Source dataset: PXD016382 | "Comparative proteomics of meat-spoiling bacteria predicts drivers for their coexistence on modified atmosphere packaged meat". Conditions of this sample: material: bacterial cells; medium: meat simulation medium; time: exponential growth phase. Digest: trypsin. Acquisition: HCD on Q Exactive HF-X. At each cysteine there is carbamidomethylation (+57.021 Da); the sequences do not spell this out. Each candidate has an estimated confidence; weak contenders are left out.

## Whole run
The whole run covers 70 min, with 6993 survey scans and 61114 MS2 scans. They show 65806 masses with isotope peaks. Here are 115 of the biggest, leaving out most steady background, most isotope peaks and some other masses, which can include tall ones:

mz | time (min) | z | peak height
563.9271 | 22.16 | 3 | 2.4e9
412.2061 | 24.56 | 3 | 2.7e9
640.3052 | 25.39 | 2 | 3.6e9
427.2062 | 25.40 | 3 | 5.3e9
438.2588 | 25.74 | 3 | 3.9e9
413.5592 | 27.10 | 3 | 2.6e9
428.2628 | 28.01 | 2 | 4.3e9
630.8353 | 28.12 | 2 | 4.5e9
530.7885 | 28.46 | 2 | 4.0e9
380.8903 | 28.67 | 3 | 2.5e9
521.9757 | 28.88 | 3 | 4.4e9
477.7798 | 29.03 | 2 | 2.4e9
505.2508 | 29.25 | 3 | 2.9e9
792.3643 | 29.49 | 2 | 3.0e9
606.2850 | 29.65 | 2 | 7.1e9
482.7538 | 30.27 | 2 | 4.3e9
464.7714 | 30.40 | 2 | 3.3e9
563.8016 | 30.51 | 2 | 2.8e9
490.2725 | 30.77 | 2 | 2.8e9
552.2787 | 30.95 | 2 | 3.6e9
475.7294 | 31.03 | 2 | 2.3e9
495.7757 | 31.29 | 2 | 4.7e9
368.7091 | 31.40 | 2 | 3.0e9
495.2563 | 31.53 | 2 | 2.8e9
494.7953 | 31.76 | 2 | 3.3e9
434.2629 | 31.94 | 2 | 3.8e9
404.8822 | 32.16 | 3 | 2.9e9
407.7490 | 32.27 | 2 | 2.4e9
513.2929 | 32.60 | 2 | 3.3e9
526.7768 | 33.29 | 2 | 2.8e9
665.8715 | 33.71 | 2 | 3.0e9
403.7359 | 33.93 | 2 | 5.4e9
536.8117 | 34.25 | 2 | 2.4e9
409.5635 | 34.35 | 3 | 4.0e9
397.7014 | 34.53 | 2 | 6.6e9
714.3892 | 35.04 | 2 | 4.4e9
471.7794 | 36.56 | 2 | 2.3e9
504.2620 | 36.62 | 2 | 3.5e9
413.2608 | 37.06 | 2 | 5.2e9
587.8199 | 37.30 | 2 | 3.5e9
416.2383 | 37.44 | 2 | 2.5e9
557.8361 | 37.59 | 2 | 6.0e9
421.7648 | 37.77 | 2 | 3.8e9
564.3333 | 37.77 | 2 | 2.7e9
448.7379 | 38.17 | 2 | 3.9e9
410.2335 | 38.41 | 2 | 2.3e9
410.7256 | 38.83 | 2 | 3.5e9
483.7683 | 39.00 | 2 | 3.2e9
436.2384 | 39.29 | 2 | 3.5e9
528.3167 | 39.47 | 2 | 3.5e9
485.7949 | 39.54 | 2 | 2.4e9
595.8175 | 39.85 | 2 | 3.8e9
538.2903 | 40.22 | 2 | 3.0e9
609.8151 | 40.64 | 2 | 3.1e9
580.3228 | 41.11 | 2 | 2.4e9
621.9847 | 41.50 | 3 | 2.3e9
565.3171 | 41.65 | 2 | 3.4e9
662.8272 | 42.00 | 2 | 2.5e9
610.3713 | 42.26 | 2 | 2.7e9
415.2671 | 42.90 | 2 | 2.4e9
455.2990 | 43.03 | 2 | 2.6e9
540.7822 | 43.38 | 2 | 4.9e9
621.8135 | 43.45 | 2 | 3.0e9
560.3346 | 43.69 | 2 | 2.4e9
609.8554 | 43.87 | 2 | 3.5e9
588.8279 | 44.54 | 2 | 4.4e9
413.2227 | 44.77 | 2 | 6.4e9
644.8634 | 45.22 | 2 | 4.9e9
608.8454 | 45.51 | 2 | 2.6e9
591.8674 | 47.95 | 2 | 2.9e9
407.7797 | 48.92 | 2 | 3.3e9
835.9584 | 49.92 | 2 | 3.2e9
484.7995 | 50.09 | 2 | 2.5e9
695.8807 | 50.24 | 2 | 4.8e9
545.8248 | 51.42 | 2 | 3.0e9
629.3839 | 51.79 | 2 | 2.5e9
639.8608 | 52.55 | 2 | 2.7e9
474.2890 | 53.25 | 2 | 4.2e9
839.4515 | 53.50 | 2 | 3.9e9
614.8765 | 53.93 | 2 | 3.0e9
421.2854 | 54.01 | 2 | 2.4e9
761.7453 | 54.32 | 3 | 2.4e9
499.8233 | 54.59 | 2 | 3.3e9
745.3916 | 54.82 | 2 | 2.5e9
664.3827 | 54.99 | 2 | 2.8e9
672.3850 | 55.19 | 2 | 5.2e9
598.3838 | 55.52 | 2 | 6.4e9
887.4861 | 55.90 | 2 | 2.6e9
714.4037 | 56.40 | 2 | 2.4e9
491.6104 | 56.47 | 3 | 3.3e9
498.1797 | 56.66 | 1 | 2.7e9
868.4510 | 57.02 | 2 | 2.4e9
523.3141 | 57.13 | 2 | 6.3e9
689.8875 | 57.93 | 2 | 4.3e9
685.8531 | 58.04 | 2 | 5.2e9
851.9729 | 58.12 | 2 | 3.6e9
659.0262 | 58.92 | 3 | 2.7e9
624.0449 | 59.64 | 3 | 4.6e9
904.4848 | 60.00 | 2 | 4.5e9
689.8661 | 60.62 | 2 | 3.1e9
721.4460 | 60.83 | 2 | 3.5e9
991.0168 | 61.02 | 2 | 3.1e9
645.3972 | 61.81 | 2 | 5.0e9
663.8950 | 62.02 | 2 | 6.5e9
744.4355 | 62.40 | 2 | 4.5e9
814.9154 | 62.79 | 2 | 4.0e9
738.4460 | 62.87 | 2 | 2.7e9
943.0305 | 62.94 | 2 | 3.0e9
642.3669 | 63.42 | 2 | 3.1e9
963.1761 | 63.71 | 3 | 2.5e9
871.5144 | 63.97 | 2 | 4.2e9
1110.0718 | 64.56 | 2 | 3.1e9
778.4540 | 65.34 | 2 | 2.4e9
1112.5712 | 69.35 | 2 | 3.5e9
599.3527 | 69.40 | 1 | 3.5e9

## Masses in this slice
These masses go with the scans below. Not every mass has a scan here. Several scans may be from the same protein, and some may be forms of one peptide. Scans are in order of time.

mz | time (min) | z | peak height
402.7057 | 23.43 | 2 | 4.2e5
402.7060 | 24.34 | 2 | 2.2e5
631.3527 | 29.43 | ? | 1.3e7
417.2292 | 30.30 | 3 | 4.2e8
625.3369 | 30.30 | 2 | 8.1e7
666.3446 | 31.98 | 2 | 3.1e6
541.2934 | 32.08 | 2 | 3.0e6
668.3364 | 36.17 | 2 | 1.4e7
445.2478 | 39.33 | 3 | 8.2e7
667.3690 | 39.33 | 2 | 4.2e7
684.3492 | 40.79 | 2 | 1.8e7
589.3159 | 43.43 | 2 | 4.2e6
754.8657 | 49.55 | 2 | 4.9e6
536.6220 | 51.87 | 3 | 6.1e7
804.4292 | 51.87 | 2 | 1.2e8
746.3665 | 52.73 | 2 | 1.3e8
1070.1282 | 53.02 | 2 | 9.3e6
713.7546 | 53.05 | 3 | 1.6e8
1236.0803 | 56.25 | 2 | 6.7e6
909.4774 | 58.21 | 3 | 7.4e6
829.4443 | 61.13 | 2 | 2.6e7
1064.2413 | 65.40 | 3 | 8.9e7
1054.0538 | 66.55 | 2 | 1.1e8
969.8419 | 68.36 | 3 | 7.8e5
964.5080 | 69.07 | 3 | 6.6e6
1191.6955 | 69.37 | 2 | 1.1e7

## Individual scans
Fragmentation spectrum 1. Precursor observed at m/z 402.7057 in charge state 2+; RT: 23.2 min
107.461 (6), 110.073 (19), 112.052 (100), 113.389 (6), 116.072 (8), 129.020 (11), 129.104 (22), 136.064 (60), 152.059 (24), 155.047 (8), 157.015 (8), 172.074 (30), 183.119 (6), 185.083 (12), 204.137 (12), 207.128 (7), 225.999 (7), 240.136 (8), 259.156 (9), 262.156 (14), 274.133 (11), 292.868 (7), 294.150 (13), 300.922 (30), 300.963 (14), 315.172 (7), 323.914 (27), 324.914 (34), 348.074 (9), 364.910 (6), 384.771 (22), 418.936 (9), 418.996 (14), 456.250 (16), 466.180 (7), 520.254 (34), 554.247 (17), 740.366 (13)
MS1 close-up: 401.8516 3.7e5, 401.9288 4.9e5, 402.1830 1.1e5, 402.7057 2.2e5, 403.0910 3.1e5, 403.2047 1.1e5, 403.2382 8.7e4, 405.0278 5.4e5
Call: GNIPEM[+15.9949]K - 0.90
Matched peaks: y2 at 294.150, y4 at 520.254, b2 at 172.074, b2-NH3 at 155.047

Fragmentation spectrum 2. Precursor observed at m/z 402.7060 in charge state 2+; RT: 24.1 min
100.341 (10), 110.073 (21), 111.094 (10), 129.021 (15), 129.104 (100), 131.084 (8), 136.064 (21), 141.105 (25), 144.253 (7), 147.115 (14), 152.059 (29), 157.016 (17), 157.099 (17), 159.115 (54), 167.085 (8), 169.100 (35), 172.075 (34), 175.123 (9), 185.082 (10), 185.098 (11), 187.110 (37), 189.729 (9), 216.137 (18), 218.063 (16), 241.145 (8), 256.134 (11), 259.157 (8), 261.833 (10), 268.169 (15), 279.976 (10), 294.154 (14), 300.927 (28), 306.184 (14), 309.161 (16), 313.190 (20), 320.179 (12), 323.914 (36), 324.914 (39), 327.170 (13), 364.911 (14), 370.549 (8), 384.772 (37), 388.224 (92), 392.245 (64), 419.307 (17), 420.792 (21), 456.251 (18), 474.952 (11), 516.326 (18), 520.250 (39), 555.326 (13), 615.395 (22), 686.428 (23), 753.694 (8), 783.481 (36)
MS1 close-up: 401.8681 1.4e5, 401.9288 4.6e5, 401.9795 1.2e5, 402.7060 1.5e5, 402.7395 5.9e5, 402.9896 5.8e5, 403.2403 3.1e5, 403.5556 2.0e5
Same precursor as scan 1. Shared peaks include scan 1's b2, y2 and y4.
Call: GNIPEM[+15.9949]K - 0.90
Matched peaks: y1 at 147.115, y2 at 294.154, y4 at 520.250, b2 at 172.075

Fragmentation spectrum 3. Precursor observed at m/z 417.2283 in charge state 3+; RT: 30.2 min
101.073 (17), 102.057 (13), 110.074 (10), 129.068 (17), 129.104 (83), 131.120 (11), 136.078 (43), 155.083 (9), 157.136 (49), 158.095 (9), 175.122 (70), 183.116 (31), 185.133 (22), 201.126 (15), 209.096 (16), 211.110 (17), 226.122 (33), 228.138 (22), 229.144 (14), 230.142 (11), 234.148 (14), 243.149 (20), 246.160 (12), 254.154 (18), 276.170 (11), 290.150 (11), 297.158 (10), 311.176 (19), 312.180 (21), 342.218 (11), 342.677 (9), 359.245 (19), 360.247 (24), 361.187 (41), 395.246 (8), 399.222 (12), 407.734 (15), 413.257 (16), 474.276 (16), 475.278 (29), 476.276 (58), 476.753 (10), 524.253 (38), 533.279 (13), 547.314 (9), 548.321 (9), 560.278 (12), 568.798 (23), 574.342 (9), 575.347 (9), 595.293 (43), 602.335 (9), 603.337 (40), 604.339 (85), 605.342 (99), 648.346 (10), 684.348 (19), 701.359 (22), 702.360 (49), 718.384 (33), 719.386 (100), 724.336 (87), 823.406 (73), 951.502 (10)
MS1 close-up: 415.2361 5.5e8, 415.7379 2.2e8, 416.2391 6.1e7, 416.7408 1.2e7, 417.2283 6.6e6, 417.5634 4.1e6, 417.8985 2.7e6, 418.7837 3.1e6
Call: LANKVEAYADR - 0.99
Matched peaks: y1 at 175.122, y2 at 290.150, y3 at 361.187, y4 at 524.253, y5 at 595.293, y6 at 724.336, y7 at 823.406, y8 at 951.502, y9(2+) at 533.279, y10(2+) at 568.798, b2 at 185.133, y1-NH3 at 158.095, y10-NH3(2+) at 560.278, a2 at 157.136, int. NKV at 342.218, int. ANKV at 413.257, Imm-E at 102.057, Imm-Y at 136.078

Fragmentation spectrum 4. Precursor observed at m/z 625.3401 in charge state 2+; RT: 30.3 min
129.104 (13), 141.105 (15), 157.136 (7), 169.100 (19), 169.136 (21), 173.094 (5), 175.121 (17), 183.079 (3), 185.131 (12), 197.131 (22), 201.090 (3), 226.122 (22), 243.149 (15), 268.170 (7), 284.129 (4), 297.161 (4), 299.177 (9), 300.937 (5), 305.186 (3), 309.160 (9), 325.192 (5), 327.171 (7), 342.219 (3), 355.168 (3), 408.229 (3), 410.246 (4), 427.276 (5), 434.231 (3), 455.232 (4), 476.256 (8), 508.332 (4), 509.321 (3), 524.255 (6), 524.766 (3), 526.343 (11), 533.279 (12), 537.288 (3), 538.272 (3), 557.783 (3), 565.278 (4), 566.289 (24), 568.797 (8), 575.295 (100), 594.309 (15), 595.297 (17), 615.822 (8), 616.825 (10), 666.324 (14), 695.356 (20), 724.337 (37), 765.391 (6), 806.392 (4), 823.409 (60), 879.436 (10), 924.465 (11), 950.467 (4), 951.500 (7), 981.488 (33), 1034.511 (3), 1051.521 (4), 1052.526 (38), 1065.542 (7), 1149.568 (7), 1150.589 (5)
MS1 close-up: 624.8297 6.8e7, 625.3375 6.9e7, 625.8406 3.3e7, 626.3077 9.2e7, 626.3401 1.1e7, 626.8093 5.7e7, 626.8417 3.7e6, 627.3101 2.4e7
The same neutral mass as scan 3, at another charge and at about the same time. The peaks in common include scan 3's y1, y4, y5, y6, y7, y8, y9(2+) and y10(2+).
Call: LANKVEAYADR - 0.99
Matched peaks: y1 at 175.121, y4 at 524.255, y5 at 595.297, y6 at 724.337, y7 at 823.409, y8 at 951.500, y8(2+) at 476.256, y9 at 1065.542, y9(2+) at 533.279, y10(2+) at 568.797, b2 at 185.131, b3 at 299.177, b4 at 427.276, b5 at 526.343, y9-NH3(2+) at 524.766, b4-NH3 at 410.246, b5-H2O at 508.332, b5-NH3 at 509.321, a2 at 157.136, p-NH3(2+) at 616.825, int. NKV at 342.219
Probable co-eluting peptide: EATANVTMEASK, charge 2, m/z 626.30; its peaks: b2 at 201.090, y3 at 305.186, y4 at 434.231, y5 at 565.278, y6 at 666.324, y7 at 765.391, y8 at 879.436, y10 at 1051.521

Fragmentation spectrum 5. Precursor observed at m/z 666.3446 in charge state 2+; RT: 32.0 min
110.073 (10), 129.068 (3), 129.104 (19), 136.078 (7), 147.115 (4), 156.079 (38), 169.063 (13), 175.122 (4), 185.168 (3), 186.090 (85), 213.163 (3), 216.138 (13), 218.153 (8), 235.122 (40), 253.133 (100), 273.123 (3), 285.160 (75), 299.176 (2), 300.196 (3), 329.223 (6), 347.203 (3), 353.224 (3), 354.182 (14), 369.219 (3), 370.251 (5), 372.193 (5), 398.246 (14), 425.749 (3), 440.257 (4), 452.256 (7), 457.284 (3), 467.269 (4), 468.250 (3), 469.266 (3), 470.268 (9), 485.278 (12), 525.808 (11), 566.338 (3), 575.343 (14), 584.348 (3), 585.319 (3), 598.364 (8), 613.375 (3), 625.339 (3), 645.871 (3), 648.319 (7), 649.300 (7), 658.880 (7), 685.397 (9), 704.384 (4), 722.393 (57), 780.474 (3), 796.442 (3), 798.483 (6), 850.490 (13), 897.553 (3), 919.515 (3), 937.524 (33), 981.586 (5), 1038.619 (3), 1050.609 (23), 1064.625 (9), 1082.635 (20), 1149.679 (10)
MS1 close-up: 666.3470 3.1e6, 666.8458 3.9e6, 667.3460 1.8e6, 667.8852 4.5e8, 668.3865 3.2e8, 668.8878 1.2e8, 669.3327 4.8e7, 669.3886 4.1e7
Call: YSDGLHQAIEAK - 0.85
Matched peaks: y1 at 147.115, y2 at 218.153, y7 at 796.442, Imm-H at 110.073, Imm-Y at 136.078

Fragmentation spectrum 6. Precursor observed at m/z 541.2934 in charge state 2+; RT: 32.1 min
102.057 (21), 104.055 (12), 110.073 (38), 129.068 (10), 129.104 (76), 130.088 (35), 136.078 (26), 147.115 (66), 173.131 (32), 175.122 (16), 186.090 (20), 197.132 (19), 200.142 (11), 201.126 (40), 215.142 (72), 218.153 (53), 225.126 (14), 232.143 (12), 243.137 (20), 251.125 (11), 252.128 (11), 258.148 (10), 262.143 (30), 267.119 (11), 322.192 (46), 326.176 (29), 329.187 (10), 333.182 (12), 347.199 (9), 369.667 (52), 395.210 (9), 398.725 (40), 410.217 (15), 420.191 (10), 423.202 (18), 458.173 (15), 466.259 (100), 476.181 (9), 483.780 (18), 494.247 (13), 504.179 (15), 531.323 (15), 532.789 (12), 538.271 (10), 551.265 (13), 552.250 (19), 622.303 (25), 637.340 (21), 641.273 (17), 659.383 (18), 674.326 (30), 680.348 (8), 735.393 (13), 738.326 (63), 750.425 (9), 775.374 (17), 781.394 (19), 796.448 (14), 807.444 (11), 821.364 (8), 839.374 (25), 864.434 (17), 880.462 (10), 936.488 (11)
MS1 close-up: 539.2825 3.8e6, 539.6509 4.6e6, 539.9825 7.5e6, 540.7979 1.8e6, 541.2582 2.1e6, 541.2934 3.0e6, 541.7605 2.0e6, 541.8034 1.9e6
Relative to scan 5, this peptide measures about 250.10 Da lighter. Recurring here: scan 5's y1, y2 and y7.
Call: DGLHQAIEAK - 0.99
Matched peaks: y1 at 147.115, y2 at 218.153, y3 at 347.199, y5 at 531.323, y6 at 659.383, y7 at 796.448, y7(2+) at 398.725, y9(2+) at 483.780, b4 at 423.202, b5 at 551.265, b6 at 622.303, b7 at 735.393, b8 at 864.434, y1-H2O at 129.104, y1-NH3 at 130.088, y2-H2O at 200.142, y2-NH3 at 201.126, y3-H2O at 329.187, a3 at 258.148, a4 at 395.210, Imm-E at 102.057, Imm-H at 110.073

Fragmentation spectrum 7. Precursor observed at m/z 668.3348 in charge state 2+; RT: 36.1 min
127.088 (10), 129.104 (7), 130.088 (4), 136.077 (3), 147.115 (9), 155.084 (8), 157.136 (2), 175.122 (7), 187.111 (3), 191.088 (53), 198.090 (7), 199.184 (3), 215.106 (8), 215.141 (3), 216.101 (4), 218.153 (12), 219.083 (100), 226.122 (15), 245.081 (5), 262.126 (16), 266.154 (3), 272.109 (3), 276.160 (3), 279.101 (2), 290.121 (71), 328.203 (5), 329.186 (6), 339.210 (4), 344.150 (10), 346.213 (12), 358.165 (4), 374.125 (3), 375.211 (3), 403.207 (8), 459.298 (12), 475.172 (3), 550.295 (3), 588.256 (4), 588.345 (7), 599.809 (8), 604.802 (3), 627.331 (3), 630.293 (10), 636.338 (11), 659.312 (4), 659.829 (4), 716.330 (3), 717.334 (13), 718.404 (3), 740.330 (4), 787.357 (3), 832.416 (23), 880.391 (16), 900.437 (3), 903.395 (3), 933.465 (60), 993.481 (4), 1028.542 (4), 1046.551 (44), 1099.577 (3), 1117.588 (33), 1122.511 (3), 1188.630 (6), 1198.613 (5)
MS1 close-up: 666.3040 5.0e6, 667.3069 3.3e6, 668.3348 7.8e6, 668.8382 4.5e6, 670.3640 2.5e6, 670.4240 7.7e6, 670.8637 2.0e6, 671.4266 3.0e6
Call: M[+15.9949]AALTDEELQAK - 0.99
Matched peaks: y1 at 147.115, y2 at 218.153, y3 at 346.213, y4 at 459.298, y5 at 588.345, y7 at 832.416, y8 at 933.465, y9 at 1046.551, y10 at 1117.588, y11 at 1188.630, b2 at 219.083, b3 at 290.121, b4 at 403.207, y1-H2O at 129.104, y1-NH3 at 130.088, y3-H2O at 328.203, y3-NH3 at 329.186, y9-H2O at 1028.542, y10-H2O at 1099.577, y10-H2O(2+) at 550.295, b2-CH4SO at 155.084, b3-CH4SO at 226.122, b3-H2O at 272.109, b4-CH4SO at 339.210, a2 at 191.088, a3 at 262.126, a4 at 375.211, p-CH4SO(2+) at 636.338, p-NH3(2+) at 659.829, int. LT at 215.141, int. DE at 245.081, int. DEE at 374.125, int. TDEE at 475.172
Probable co-eluting peptide: VDELYSPENDR, charge 2, m/z 668.81; its peaks: y1 at 175.122, b2 at 215.106, b3 at 344.150, y5 at 630.293, y7 at 880.391, y8 at 993.481

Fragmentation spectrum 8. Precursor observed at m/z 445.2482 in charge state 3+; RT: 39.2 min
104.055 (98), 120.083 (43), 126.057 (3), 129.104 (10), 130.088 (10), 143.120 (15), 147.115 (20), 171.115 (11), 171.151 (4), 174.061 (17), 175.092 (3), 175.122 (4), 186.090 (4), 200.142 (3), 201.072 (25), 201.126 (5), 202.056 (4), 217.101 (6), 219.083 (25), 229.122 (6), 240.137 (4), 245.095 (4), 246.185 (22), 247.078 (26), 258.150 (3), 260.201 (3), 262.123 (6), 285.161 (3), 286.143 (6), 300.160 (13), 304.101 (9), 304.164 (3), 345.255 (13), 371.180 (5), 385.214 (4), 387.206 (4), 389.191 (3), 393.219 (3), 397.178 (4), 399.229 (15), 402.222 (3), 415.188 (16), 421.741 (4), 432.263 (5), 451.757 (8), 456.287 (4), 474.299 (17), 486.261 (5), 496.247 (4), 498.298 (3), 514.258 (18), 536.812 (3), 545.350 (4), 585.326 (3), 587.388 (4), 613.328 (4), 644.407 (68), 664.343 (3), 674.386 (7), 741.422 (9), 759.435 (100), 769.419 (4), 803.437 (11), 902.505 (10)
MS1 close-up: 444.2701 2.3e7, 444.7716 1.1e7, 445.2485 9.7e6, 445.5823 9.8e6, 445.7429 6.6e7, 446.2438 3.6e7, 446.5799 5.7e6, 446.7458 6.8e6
Call: FNAVVEEIKER - 0.99
Matched peaks: y1 at 175.122, y2 at 304.164, y3 at 432.263, y4 at 545.350, y5 at 674.386, y6 at 803.437, y6(2+) at 402.222, y7 at 902.505, y7(2+) at 451.757, y9(2+) at 536.812, b2 at 262.123, y6-H2O(2+) at 393.219, y10-NH3(2+) at 585.326, b2-NH3 at 245.095, Imm-F at 120.083
Probable co-eluting peptide: MDGIEVVK, charge 2, m/z 445.74; its peaks: y1 at 147.115, y2 at 246.185, b2 at 247.078, b3 at 304.101, y3 at 345.255, y4 at 474.299, y5 at 587.388, y6 at 644.407, y7 at 759.435

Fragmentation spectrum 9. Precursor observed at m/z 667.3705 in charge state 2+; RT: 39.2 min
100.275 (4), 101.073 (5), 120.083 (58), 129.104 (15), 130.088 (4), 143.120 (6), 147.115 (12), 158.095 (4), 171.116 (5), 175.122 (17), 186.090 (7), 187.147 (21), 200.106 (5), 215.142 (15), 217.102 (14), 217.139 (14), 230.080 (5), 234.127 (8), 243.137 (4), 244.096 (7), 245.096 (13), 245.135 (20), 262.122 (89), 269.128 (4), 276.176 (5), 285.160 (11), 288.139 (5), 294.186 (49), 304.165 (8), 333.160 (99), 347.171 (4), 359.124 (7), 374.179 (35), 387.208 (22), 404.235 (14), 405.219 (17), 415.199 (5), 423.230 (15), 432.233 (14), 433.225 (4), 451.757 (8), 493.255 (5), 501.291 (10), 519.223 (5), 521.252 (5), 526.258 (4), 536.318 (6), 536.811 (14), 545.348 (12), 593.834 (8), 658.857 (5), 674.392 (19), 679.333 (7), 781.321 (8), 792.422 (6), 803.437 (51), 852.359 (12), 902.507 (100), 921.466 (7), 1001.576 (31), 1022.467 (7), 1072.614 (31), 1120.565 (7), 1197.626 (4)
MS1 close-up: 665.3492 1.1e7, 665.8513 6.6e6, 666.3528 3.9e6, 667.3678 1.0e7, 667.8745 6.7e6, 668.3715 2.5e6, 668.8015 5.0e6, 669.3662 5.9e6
Same neutral mass as scan 8, in a different charge state and at about the same time. Shared peaks include scan 8's y1, y2, y4, y5, y6, y7, y7(2+) and y9(2+).
Call: FNAVVEEIKER - 0.99
Matched peaks: y1 at 175.122, y2 at 304.165, y4 at 545.348, y5 at 674.392, y6 at 803.437, y7 at 902.507, y7(2+) at 451.757, y8 at 1001.576, y8(2+) at 501.291, y9 at 1072.614, y9(2+) at 536.811, y10(2+) at 593.834, b2 at 262.122, b3 at 333.160, b4 at 432.233, y1-NH3 at 158.095, b2-NH3 at 245.096, a2 at 234.127, a4 at 404.235, p-NH3(2+) at 658.857, int. AV-CO at 143.120, int. AV at 171.116, int. NA at 186.090, int. EI-CO at 215.142, int. EI at 243.137, int. NAV at 285.160, Imm-F at 120.083

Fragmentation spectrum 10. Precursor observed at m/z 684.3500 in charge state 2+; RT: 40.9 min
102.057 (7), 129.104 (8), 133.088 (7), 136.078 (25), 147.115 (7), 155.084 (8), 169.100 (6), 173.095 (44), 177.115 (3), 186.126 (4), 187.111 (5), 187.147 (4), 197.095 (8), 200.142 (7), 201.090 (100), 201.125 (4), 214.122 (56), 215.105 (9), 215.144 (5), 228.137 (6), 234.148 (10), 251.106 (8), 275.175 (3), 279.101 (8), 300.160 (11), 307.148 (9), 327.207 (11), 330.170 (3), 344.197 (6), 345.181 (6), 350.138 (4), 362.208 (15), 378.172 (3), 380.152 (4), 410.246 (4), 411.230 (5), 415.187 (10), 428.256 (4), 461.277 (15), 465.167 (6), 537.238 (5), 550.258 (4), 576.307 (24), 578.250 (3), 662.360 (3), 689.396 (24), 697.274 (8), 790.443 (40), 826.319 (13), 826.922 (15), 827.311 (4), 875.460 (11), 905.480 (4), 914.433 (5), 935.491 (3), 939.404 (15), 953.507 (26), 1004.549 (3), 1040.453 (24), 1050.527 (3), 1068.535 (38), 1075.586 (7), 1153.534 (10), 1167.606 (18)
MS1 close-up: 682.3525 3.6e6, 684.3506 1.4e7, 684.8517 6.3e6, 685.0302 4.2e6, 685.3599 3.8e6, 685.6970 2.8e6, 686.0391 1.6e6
Call: AEVDYTIDVQSK - 0.99
Matched peaks: y1 at 147.115, y2 at 234.148, y3 at 362.208, y4 at 461.277, y5 at 576.307, y6 at 689.396, y7 at 790.443, y8 at 953.507, y9 at 1068.535, y10 at 1167.606, b2 at 201.090, b3 at 300.160, b4 at 415.187, b5 at 578.250, y1-H2O at 129.104, y3-H2O at 344.197, y3-NH3 at 345.181, y8-H2O at 935.491, y9-H2O at 1050.527, a2 at 173.095, a5 at 550.258, int. VD-CO at 187.111, int. VQ-CO at 200.142, int. VD at 215.105, int. VQ at 228.137, int. DY-CO at 251.106, int. DY at 279.101, int. TID at 330.170, int. VDY at 378.172, int. DYT at 380.152, Imm-E at 102.057, Imm-Y at 136.078

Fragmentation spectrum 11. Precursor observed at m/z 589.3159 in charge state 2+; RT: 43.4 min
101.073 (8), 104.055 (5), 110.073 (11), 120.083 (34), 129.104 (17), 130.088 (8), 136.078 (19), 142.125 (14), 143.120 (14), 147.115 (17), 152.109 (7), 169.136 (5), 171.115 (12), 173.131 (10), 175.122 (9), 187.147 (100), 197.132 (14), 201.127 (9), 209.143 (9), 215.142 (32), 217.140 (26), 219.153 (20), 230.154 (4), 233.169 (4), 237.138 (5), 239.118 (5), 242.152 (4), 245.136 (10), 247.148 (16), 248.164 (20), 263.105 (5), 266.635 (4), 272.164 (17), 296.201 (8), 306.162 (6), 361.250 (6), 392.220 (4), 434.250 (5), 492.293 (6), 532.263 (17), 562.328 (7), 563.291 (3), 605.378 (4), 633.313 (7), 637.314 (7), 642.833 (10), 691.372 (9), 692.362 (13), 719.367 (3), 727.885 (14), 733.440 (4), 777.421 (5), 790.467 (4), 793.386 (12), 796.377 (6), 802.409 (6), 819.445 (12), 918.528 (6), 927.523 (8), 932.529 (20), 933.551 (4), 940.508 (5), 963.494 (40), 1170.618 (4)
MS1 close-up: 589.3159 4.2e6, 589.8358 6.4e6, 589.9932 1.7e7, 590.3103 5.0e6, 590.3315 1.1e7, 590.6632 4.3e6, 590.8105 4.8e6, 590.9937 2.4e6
Call: TIGLTEEGMVK - 0.90
Matched peaks: y1 at 147.115, y4 at 434.250, y5 at 563.291, y7 at 793.386, y9 at 963.494, b2 at 215.142, b3 at 272.164, y1-H2O at 129.104, y1-NH3 at 130.088, b2-H2O at 197.132, a2 at 187.147, Imm-M at 104.055
Probable co-eluting peptide: THNQGVFDAYTPEMR, charge 3, m/z 589.28; its peaks: y1 at 175.122, b2 at 239.118, y2 at 306.162, y4 at 532.263, y5 at 633.313, b6 at 637.314, y6 at 796.377

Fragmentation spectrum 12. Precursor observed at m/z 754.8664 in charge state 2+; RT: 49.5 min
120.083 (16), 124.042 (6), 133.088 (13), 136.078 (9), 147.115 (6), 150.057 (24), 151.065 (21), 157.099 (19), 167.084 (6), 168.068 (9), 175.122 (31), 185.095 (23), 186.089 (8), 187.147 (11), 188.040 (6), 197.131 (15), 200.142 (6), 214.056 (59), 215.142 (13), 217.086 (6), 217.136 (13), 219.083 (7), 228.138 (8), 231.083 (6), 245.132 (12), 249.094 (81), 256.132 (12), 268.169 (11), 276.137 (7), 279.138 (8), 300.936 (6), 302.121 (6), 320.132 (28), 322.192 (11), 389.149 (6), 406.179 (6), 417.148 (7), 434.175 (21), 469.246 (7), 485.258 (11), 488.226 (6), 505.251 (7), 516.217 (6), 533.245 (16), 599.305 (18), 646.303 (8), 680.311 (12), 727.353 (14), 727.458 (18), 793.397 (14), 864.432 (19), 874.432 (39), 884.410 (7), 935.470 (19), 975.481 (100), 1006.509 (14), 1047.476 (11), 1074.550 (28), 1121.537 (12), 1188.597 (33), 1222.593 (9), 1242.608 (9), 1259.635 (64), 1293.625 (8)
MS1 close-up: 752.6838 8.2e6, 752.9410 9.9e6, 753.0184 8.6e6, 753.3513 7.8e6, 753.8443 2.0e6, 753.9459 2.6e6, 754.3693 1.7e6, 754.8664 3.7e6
Call: TM[+15.9949]ANVTFQNYFR with an M+1 precursor - 0.99
Matched peaks: y1 at 175.122, y2 at 322.192, y3 at 485.258, y4 at 599.305, y6 at 874.432, y7 at 975.481, y8 at 1074.550, y9 at 1188.597, y10 at 1259.635, b2 at 249.094, b3 at 320.132, b4 at 434.175, b5 at 533.245, y10-NH3 at 1242.608, b2-CH4SO at 185.095, b2-H2O at 231.083, b3-CH4SO at 256.132, b3-H2O at 302.121, b4-NH3 at 417.148, b5-CH4SO at 469.246, b5-NH3 at 516.217, a4 at 406.179, a5 at 505.251, int. AN at 186.089, int. M[+15.9949]A at 219.083, int. FQ at 276.137, Imm-F at 120.083, Imm-Y at 136.078

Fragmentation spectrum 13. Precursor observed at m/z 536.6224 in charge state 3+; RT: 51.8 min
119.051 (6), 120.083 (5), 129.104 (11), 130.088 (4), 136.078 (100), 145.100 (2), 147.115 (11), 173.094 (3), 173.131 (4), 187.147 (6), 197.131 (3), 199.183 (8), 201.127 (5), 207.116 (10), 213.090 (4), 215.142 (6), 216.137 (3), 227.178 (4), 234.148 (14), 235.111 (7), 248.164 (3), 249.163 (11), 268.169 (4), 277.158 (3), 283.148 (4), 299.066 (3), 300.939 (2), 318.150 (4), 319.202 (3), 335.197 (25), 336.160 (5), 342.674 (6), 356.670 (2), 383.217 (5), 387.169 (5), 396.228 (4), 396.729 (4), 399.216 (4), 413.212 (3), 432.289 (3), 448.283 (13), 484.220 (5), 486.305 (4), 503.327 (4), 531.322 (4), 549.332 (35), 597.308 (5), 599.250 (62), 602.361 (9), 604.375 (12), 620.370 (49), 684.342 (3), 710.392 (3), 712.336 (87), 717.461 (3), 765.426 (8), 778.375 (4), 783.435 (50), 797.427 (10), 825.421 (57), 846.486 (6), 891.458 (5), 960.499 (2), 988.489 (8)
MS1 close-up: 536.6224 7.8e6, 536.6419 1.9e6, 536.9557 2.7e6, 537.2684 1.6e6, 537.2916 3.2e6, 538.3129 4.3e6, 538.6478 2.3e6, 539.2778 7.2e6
Call: DDRPDLLYATLTSK - 0.99
Matched peaks: y1 at 147.115, y2 at 234.148, y3 at 335.197, y4 at 448.283, y5 at 549.332, y6 at 620.370, y7 at 783.435, b3 at 387.169, b4 at 484.220, b5 at 599.250, b6 at 712.336, b6(2+) at 356.670, b7 at 825.421, b7(2+) at 413.212, b8 at 988.489, y1-H2O at 129.104, y1-NH3 at 130.088, y2-H2O at 216.137, y5-H2O at 531.322, y6-H2O at 602.361, y7-H2O at 765.426, y7-H2O(2+) at 383.217, a6 at 684.342, a7 at 797.427, int. AT-CO at 145.100, int. AT at 173.094, int. TL-CO at 187.147, int. TL-H2O at 197.131, int. LL-CO at 199.183, int. YA-CO at 207.116, int. PD at 213.090, int. TL at 215.142, int. LL at 227.178, int. YA at 235.111, int. LY-CO at 249.163, int. LY at 277.158, int. YAT-H2O at 318.150, int. YAT at 336.160, Imm-Y at 136.078

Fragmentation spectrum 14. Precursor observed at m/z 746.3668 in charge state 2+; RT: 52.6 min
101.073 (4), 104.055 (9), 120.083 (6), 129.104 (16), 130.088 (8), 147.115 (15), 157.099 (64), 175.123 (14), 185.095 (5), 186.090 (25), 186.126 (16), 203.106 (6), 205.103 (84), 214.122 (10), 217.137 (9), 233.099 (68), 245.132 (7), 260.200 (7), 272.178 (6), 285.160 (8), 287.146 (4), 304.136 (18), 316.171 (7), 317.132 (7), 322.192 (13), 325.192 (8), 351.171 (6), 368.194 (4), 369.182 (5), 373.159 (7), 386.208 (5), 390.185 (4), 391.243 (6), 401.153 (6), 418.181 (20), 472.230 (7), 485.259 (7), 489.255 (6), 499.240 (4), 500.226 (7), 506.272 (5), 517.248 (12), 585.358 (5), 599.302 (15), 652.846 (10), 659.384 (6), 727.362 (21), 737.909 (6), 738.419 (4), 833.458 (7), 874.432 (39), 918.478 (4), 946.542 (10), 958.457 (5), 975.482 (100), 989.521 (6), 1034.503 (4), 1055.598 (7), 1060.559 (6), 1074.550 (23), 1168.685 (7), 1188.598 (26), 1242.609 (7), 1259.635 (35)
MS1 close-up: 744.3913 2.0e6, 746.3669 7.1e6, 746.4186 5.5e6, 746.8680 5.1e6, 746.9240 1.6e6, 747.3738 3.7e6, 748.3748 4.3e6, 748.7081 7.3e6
Call: TMANVTFQNYFR - 0.99
Matched peaks: y1 at 175.123, y2 at 322.192, y3 at 485.259, y4 at 599.302, y5 at 727.362, y6 at 874.432, y7 at 975.482, y8 at 1074.550, y9 at 1188.598, y10 at 1259.635, b2 at 233.099, b3 at 304.136, b4 at 418.181, b5 at 517.248, y7-NH3 at 958.457, y10-NH3 at 1242.609, b4-NH3 at 401.153, b5-H2O at 499.240, b5-NH3 at 500.226, a2 at 205.103, a4 at 390.185, a5 at 489.255, int. AN at 186.090, int. NV-CO at 186.126, int. NV at 214.122, int. ANV at 285.160, int. MAN at 317.132, int. ANVT at 386.208, Imm-Q at 101.073, Imm-M at 104.055, Imm-F at 120.083
Probable co-eluting peptide: TTTNKLDLVDMLK, charge 2, m/z 746.42; its peaks: y1 at 147.115, b2 at 203.106, y2 at 260.200, y3 at 391.243, y4 at 506.272, b6 at 659.384, y7 at 833.458, y8 at 946.542

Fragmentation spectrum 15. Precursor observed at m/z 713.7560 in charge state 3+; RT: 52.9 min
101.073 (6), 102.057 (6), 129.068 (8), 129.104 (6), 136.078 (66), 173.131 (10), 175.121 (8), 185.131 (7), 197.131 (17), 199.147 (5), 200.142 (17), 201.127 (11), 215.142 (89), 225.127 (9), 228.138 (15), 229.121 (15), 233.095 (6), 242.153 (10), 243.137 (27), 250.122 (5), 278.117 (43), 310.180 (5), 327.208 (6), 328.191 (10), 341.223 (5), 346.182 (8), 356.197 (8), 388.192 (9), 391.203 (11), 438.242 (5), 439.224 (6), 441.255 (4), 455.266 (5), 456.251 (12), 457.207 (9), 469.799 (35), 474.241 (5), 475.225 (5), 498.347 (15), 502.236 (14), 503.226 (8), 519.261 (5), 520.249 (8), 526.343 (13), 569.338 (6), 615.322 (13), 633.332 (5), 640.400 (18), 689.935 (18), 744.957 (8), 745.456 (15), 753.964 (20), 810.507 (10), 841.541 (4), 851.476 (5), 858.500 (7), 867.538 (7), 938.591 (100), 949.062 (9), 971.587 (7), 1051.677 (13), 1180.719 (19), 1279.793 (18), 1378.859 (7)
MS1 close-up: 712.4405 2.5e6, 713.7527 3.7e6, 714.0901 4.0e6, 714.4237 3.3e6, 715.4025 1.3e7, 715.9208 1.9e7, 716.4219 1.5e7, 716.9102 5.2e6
Call: EIYNIQVVEIPTNKPIIR - 0.99
Matched peaks: y1 at 175.121, y4 at 498.347, y7 at 841.541, y8 at 938.591, y8(2+) at 469.799, y9 at 1051.677, y9(2+) at 526.343, y10 at 1180.719, y11 at 1279.793, y11(2+) at 640.400, y12 at 1378.859, y12(2+) at 689.935, y13(2+) at 753.964, y14(2+) at 810.507, y15(2+) at 867.538, y16(2+) at 949.062, b2 at 243.137, b4 at 520.249, b5 at 633.332, y13-H2O(2+) at 744.957, y13-NH3(2+) at 745.456, b2-H2O at 225.127, b3-H2O at 388.192, b4-H2O at 502.236, b5-H2O at 615.322, a1 at 102.057, a2 at 215.142, int. VV at 199.147, int. NI-CO at 200.142, int. VE-CO at 201.127, int. NI at 228.138, int. VE at 229.121, int. IQ at 242.153, int. YN-CO at 250.122, int. YN at 278.117, int. VVE-H2O at 310.180, int. QVV at 327.208, int. VVE at 328.191, int. IQV at 341.223, int. NIQ at 356.197, int. IYN at 391.203, int. PTNK at 441.255, int. NIQV at 455.266, int. QVVE at 456.251, int. YNIQ at 519.261, Imm-Q at 101.073, Imm-Y at 136.078

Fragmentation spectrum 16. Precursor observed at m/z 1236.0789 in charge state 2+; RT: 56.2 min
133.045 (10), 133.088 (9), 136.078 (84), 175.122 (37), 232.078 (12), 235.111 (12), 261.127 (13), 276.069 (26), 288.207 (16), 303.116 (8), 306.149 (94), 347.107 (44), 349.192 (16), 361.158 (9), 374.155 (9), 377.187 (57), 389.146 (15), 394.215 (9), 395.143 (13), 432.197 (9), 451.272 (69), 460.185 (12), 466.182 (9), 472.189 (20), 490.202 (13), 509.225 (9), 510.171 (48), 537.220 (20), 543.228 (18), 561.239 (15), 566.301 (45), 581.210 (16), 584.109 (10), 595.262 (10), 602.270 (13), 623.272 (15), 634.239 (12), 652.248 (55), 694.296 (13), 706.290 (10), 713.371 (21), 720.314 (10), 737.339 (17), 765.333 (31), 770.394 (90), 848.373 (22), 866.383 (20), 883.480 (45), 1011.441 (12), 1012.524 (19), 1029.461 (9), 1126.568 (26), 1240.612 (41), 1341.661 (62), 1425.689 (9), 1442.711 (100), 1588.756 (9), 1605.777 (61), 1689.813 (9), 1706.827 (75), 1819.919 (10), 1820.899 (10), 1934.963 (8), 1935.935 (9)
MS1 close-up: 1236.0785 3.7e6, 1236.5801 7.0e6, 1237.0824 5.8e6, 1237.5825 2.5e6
Call: AAYACDITYTTNNELGFDYLR - 0.99
Matched peaks: y1 at 175.122, y2 at 288.207, y3 at 451.272, y4 at 566.301, y5 at 713.371, y6 at 770.394, y7 at 883.480, y8 at 1012.524, y9 at 1126.568, y10 at 1240.612, y11 at 1341.661, y12 at 1442.711, y13 at 1605.777, y14 at 1706.827, y15 at 1819.919, b3 at 306.149, b4 at 377.187, b5 at 537.220, b6 at 652.248, b7 at 765.333, b8 at 866.383, y12-NH3 at 1425.689, y13-NH3 at 1588.756, y14-NH3 at 1689.813, b6-H2O at 634.239, b8-H2O at 848.373, b9-H2O at 1011.441, a4 at 349.192, a5 at 509.225, a7 at 737.339, int. AC at 232.078, int. AY at 235.111, int. CD at 276.069, int. ACD at 347.107, int. YAC at 395.143, int. AYAC at 466.182, int. CDIT at 490.202, int. YACD at 510.171, Imm-C(cam) at 133.045, Imm-Y at 136.078

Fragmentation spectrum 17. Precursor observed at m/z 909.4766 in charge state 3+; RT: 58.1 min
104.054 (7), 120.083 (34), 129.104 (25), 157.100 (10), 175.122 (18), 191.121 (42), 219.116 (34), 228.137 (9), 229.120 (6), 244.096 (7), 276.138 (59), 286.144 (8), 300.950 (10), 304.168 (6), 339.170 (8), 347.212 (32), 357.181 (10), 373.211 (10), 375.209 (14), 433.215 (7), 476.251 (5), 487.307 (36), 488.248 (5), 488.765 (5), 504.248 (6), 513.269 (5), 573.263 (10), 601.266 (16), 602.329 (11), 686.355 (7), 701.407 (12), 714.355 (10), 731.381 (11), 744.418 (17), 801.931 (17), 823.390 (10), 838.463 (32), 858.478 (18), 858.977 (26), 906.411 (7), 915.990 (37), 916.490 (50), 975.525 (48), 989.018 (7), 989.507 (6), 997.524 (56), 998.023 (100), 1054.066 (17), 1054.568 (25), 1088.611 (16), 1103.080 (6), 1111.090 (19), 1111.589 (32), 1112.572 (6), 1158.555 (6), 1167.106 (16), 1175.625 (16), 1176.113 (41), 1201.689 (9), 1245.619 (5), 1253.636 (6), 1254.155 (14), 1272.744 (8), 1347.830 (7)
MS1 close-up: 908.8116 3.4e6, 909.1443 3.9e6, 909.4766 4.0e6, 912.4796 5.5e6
Call: AFGVENLYDIDNTALIHHVDQALR with an M+2 precursor - 0.98
Matched peaks: y1 at 175.122, y4 at 487.307, y5 at 602.329, y6 at 701.407, y7 at 838.463, y8 at 975.525, y9 at 1088.611, y10 at 1201.689, y11 at 1272.744, y13(2+) at 744.418, y14(2+) at 801.931, y15(2+) at 858.478, y16(2+) at 915.990, y17(2+) at 997.524, y18(2+) at 1054.066, y19(2+) at 1111.090, y20(2+) at 1175.625, b2 at 219.116, b3 at 276.138, b4 at 375.209, b5 at 504.248, b7 at 731.381, y17-NH3(2+) at 989.018, y20-NH3(2+) at 1167.106, b6-NH3 at 601.266, b7-NH3 at 714.355, a2 at 191.121, a4 at 347.212, int. GV-CO at 129.104, int. GV at 157.100, int. NL at 228.137, int. VE at 229.120, int. EN at 244.096, int. GVE at 286.144, int. FGV at 304.168, int. ENL-H2O at 339.170, int. ENL at 357.181, int. FGVE at 433.215, Imm-F at 120.083, y15(2+) 13C at 858.977, y16(2+) 13C at 916.490, y17(2+) 13C at 998.023, y18(2+) 13C at 1054.568, y19(2+) 13C at 1111.589

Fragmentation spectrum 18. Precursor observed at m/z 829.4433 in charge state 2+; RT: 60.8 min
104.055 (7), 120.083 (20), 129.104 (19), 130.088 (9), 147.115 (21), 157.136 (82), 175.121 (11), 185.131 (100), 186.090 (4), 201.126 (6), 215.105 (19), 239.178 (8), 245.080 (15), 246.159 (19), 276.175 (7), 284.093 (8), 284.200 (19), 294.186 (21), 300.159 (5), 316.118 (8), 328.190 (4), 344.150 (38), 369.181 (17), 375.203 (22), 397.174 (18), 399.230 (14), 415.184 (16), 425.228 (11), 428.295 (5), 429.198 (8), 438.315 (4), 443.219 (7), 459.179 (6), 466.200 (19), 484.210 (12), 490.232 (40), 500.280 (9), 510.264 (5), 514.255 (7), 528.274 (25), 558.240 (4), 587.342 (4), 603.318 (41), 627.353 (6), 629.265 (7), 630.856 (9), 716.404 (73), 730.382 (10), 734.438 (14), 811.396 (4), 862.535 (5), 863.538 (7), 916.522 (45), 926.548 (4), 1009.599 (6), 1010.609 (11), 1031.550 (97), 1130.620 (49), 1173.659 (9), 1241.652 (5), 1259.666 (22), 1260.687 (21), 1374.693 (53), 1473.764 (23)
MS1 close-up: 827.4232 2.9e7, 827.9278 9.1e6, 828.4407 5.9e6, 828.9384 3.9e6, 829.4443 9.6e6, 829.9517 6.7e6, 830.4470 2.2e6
Call: AIVDEVDSILIDEAR - 0.99
Matched peaks: y1 at 175.121, y2 at 246.159, y3 at 375.203, y4 at 490.232, y5 at 603.318, y6 at 716.404, y8 at 916.522, y9 at 1031.550, y10 at 1130.620, y11 at 1259.666, y12 at 1374.693, y13 at 1473.764, b2 at 185.131, b3 at 284.200, b4 at 399.230, b5 at 528.274, y11-H2O at 1241.652, b5-H2O at 510.264, b8-H2O at 811.396, a2 at 157.136, a5 at 500.280, int. SI at 201.126, int. VD at 215.105, int. DE at 245.080, int. DEA at 316.118, int. IVD at 328.190, int. VDE at 344.150, int. VDEV at 443.219, int. DEVD at 459.179

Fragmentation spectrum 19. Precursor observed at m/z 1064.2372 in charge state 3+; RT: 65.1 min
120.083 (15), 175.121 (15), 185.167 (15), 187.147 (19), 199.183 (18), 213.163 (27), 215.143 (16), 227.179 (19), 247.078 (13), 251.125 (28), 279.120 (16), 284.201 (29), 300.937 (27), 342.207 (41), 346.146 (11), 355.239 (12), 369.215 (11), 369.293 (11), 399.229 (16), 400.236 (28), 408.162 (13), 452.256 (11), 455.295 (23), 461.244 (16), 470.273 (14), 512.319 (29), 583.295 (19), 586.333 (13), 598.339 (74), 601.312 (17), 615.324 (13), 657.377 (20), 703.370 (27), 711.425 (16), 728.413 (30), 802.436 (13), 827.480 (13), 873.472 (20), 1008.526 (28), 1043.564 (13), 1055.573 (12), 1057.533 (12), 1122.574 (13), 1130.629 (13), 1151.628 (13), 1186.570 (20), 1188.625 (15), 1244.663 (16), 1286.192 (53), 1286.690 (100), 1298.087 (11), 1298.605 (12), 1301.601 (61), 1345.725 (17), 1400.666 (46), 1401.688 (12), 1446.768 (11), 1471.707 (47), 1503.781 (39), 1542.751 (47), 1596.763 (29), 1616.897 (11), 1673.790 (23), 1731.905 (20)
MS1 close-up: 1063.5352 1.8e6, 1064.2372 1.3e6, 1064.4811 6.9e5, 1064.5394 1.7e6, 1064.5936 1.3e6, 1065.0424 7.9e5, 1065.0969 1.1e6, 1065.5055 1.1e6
Call: unknown

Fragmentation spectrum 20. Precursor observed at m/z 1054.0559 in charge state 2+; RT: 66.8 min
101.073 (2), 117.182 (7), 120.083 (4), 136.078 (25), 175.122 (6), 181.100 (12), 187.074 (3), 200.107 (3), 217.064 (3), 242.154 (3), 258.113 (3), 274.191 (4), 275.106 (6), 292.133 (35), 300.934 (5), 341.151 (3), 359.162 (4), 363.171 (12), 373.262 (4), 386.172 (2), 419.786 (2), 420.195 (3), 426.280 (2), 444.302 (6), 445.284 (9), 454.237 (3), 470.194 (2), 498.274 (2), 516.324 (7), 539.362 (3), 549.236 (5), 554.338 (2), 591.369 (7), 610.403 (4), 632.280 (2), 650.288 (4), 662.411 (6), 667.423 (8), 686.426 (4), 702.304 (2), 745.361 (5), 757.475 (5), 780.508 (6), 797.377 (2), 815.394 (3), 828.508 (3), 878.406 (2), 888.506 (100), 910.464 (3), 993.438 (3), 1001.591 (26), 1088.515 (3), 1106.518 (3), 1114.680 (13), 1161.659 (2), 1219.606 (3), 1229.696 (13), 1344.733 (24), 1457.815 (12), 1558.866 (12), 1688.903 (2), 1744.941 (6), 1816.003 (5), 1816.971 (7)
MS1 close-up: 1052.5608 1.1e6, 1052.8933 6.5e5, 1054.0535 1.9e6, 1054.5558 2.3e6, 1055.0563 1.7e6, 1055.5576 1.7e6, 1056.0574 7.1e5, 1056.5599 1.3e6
Call: YQAGETLDDLLPEAFAVVR - 0.99
Matched peaks: y1 at 175.122, y2 at 274.191, y3 at 373.262, y4 at 444.302, y5 at 591.369, y6 at 662.411, y8 at 888.506, y9 at 1001.591, y10 at 1114.680, y11 at 1229.696, y12 at 1344.733, y13 at 1457.815, y14 at 1558.866, y16 at 1744.941, b2 at 292.133, b3 at 363.171, b4 at 420.195, b5 at 549.236, b6 at 650.288, b8 at 878.406, b9 at 993.438, b10 at 1106.518, b11 at 1219.606, b2-NH3 at 275.106, b6-H2O at 632.280, b7-H2O at 745.361, b10-H2O at 1088.515, int. GE at 187.074, int. QA at 200.107, int. AGE at 258.113, int. AGET at 359.162, int. QAGE at 386.172, Imm-Q at 101.073, Imm-F at 120.083, Imm-Y at 136.078

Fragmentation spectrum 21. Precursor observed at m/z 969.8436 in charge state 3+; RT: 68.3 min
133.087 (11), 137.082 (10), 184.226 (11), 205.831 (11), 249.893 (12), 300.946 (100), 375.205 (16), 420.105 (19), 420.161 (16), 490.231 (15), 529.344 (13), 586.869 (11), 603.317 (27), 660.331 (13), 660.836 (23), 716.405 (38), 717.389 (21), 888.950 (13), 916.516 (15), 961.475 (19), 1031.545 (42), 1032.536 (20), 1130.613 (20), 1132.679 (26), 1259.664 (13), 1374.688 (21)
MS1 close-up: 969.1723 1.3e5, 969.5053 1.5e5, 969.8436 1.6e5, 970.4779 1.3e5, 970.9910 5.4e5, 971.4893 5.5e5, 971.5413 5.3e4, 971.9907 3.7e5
Call: EQM[+15.9949]VQRPLSYAIVDEVDSILIDEAR with an M+2 precursor - 0.90
Matched peaks: y3 at 375.205, y4 at 490.231, y5 at 603.317, y6 at 716.405, y8 at 916.516, y9 at 1031.545, y10 at 1130.613, y11 at 1259.664, y12 at 1374.688, b11(2+) at 660.331, b11(2+) 13C at 660.836

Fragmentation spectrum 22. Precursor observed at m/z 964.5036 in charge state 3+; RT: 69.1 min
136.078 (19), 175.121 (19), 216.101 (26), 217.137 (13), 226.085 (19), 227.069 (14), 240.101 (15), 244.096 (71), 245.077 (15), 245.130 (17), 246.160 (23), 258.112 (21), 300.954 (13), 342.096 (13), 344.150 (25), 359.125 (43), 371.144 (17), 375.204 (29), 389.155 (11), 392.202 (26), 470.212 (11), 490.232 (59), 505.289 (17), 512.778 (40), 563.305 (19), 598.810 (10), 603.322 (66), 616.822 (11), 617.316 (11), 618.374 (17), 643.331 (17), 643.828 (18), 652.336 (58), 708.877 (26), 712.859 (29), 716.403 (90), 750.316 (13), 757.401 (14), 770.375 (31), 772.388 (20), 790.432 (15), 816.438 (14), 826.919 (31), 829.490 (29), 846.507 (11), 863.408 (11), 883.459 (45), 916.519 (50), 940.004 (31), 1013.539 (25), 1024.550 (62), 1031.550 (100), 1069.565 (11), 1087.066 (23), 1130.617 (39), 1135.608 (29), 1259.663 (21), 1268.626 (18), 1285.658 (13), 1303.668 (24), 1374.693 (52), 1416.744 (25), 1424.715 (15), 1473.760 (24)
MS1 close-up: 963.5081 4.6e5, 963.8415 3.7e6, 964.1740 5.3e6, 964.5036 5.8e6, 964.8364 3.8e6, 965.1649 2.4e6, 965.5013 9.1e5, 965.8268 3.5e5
Call: EQMVQRPLSYAIVDEVDSILIDEAR with an M+2 precursor - 0.99
Matched peaks: y1 at 175.121, y2 at 246.160, y3 at 375.204, y4 at 490.232, y5 at 603.322, y6 at 716.403, y7 at 829.490, y8 at 916.519, y9 at 1031.550, y10 at 1130.617, y11 at 1259.663, y12 at 1374.693, y13 at 1473.760, b2 at 258.112, b3 at 389.155, b6 at 772.388, b9 at 1069.565, b10(2+) at 616.822, b11 at 1303.668, b11(2+) at 652.336, b12 at 1416.744, b12(2+) at 708.877, y9-H2O at 1013.539, b2-H2O at 240.101, b3-H2O at 371.144, b4-H2O at 470.212, b11-H2O at 1285.658, b11-H2O(2+) at 643.331, b11-NH3(2+) at 643.828, int. VDE at 344.150, Imm-Y at 136.078

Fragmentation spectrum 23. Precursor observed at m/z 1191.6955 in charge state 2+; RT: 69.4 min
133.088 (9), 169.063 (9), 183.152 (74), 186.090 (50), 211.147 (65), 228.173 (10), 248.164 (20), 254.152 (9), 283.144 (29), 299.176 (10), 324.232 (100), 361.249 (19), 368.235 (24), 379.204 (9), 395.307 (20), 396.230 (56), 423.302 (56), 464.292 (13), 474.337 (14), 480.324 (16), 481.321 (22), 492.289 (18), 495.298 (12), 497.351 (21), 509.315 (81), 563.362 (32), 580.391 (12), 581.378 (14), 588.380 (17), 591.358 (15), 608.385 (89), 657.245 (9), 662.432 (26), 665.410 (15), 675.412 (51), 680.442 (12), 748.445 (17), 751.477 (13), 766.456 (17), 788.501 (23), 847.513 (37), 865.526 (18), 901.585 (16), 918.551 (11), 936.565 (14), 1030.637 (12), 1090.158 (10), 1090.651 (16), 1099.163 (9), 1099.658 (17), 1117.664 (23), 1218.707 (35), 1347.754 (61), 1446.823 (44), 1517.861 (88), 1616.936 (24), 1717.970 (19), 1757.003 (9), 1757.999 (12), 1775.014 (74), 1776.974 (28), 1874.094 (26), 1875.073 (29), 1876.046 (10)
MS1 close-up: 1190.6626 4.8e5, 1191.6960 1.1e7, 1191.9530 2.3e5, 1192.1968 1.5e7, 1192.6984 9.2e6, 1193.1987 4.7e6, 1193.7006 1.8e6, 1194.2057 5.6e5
Call: GQPILVGTVAVETSELLSNLLTK - 0.99
Matched peaks: y2 at 248.164, y3 at 361.249, y4 at 474.337, y5 at 588.380, y6 at 675.412, y7 at 788.501, y8 at 901.585, y9 at 1030.637, y10 at 1117.664, y11 at 1218.707, y12 at 1347.754, y13 at 1446.823, y14 at 1517.861, y15 at 1616.936, y16 at 1717.970, y17 at 1775.014, y21(2+) at 1099.163, b2 at 186.090, b3 at 283.144, b4 at 396.230, b5 at 509.315, b6 at 608.385, b7 at 665.410, b8 at 766.456, b9 at 865.526, b10 at 936.565, y10-H2O at 1099.658, y17-H2O at 1757.003, y21-H2O(2+) at 1090.158, b2-NH3 at 169.063, b4-NH3 at 379.204, b5-NH3 at 492.289, b6-NH3 at 591.358, b8-H2O at 748.445, b9-H2O at 847.513, b10-H2O at 918.551, a4 at 368.235, a5 at 481.321, a6 at 580.391, int. PI-CO at 183.152, int. PI at 211.147, int. PIL at 324.232, int. PILV at 423.302, int. PILVG at 480.324, y21-H2O(2+) 13C at 1090.651, y17-H2O 13C at 1757.999

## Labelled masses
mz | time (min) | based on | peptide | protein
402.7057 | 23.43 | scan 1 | GNIPEM[+15.9949]K | secA
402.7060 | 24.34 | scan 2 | GNIPEM[+15.9949]K | secA
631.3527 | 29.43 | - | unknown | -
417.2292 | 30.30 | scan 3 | LANKVEAYADR | secA
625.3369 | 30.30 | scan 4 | LANKVEAYADR | secA
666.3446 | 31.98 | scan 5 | YSDGLHQAIEAK | secA
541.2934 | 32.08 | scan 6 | DGLHQAIEAK | secA
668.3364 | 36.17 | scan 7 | M[+15.9949]AALTDEELQAK | secA
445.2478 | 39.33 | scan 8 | FNAVVEEIKER | secA
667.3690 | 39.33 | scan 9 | FNAVVEEIKER | secA
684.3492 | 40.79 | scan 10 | AEVDYTIDVQSK | secA
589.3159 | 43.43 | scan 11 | TIGLTEEGMVK | secA
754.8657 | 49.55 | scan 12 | TM[+15.9949]ANVTFQNYFR with an M+1 precursor | secA
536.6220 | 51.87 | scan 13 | DDRPDLLYATLTSK | secA
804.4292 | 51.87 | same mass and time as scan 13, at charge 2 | DDRPDLLYATLTSK | secA
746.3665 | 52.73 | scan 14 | TMANVTFQNYFR | secA
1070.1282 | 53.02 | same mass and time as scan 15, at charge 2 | EIYNIQVVEIPTNKPIIR | secA
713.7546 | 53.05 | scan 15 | EIYNIQVVEIPTNKPIIR | secA
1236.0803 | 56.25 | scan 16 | AAYACDITYTTNNELGFDYLR | secA
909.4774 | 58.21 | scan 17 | AFGVENLYDIDNTALIHHVDQALR with an M+2 precursor | secA
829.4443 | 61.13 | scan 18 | AIVDEVDSILIDEAR | secA
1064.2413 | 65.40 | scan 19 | unknown | -
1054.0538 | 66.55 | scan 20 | YQAGETLDDLLPEAFAVVR | secA
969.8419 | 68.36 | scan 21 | EQM[+15.9949]VQRPLSYAIVDEVDSILIDEAR with an M+2 precursor | secA
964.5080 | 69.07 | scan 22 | EQMVQRPLSYAIVDEVDSILIDEAR with an M+2 precursor | secA
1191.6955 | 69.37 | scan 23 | GQPILVGTVAVETSELLSNLLTK | secA

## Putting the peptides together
- Scans 1, 2, 3, 4, 5, 6, 7, 8, 9, 10, 11, 12, 13, 14, 15, 16, 17, 18, 20, 21, 22 and 23: 17 peptides of Protein translocase subunit SecA (secA, A0A2R7ZY25). These scans cover residues 22-44, 52-70, 95-101, 166-186, 194-218, 246-268, 272-295, 329-340, 351-362, 383-425 and 429-451 of its 842 residues.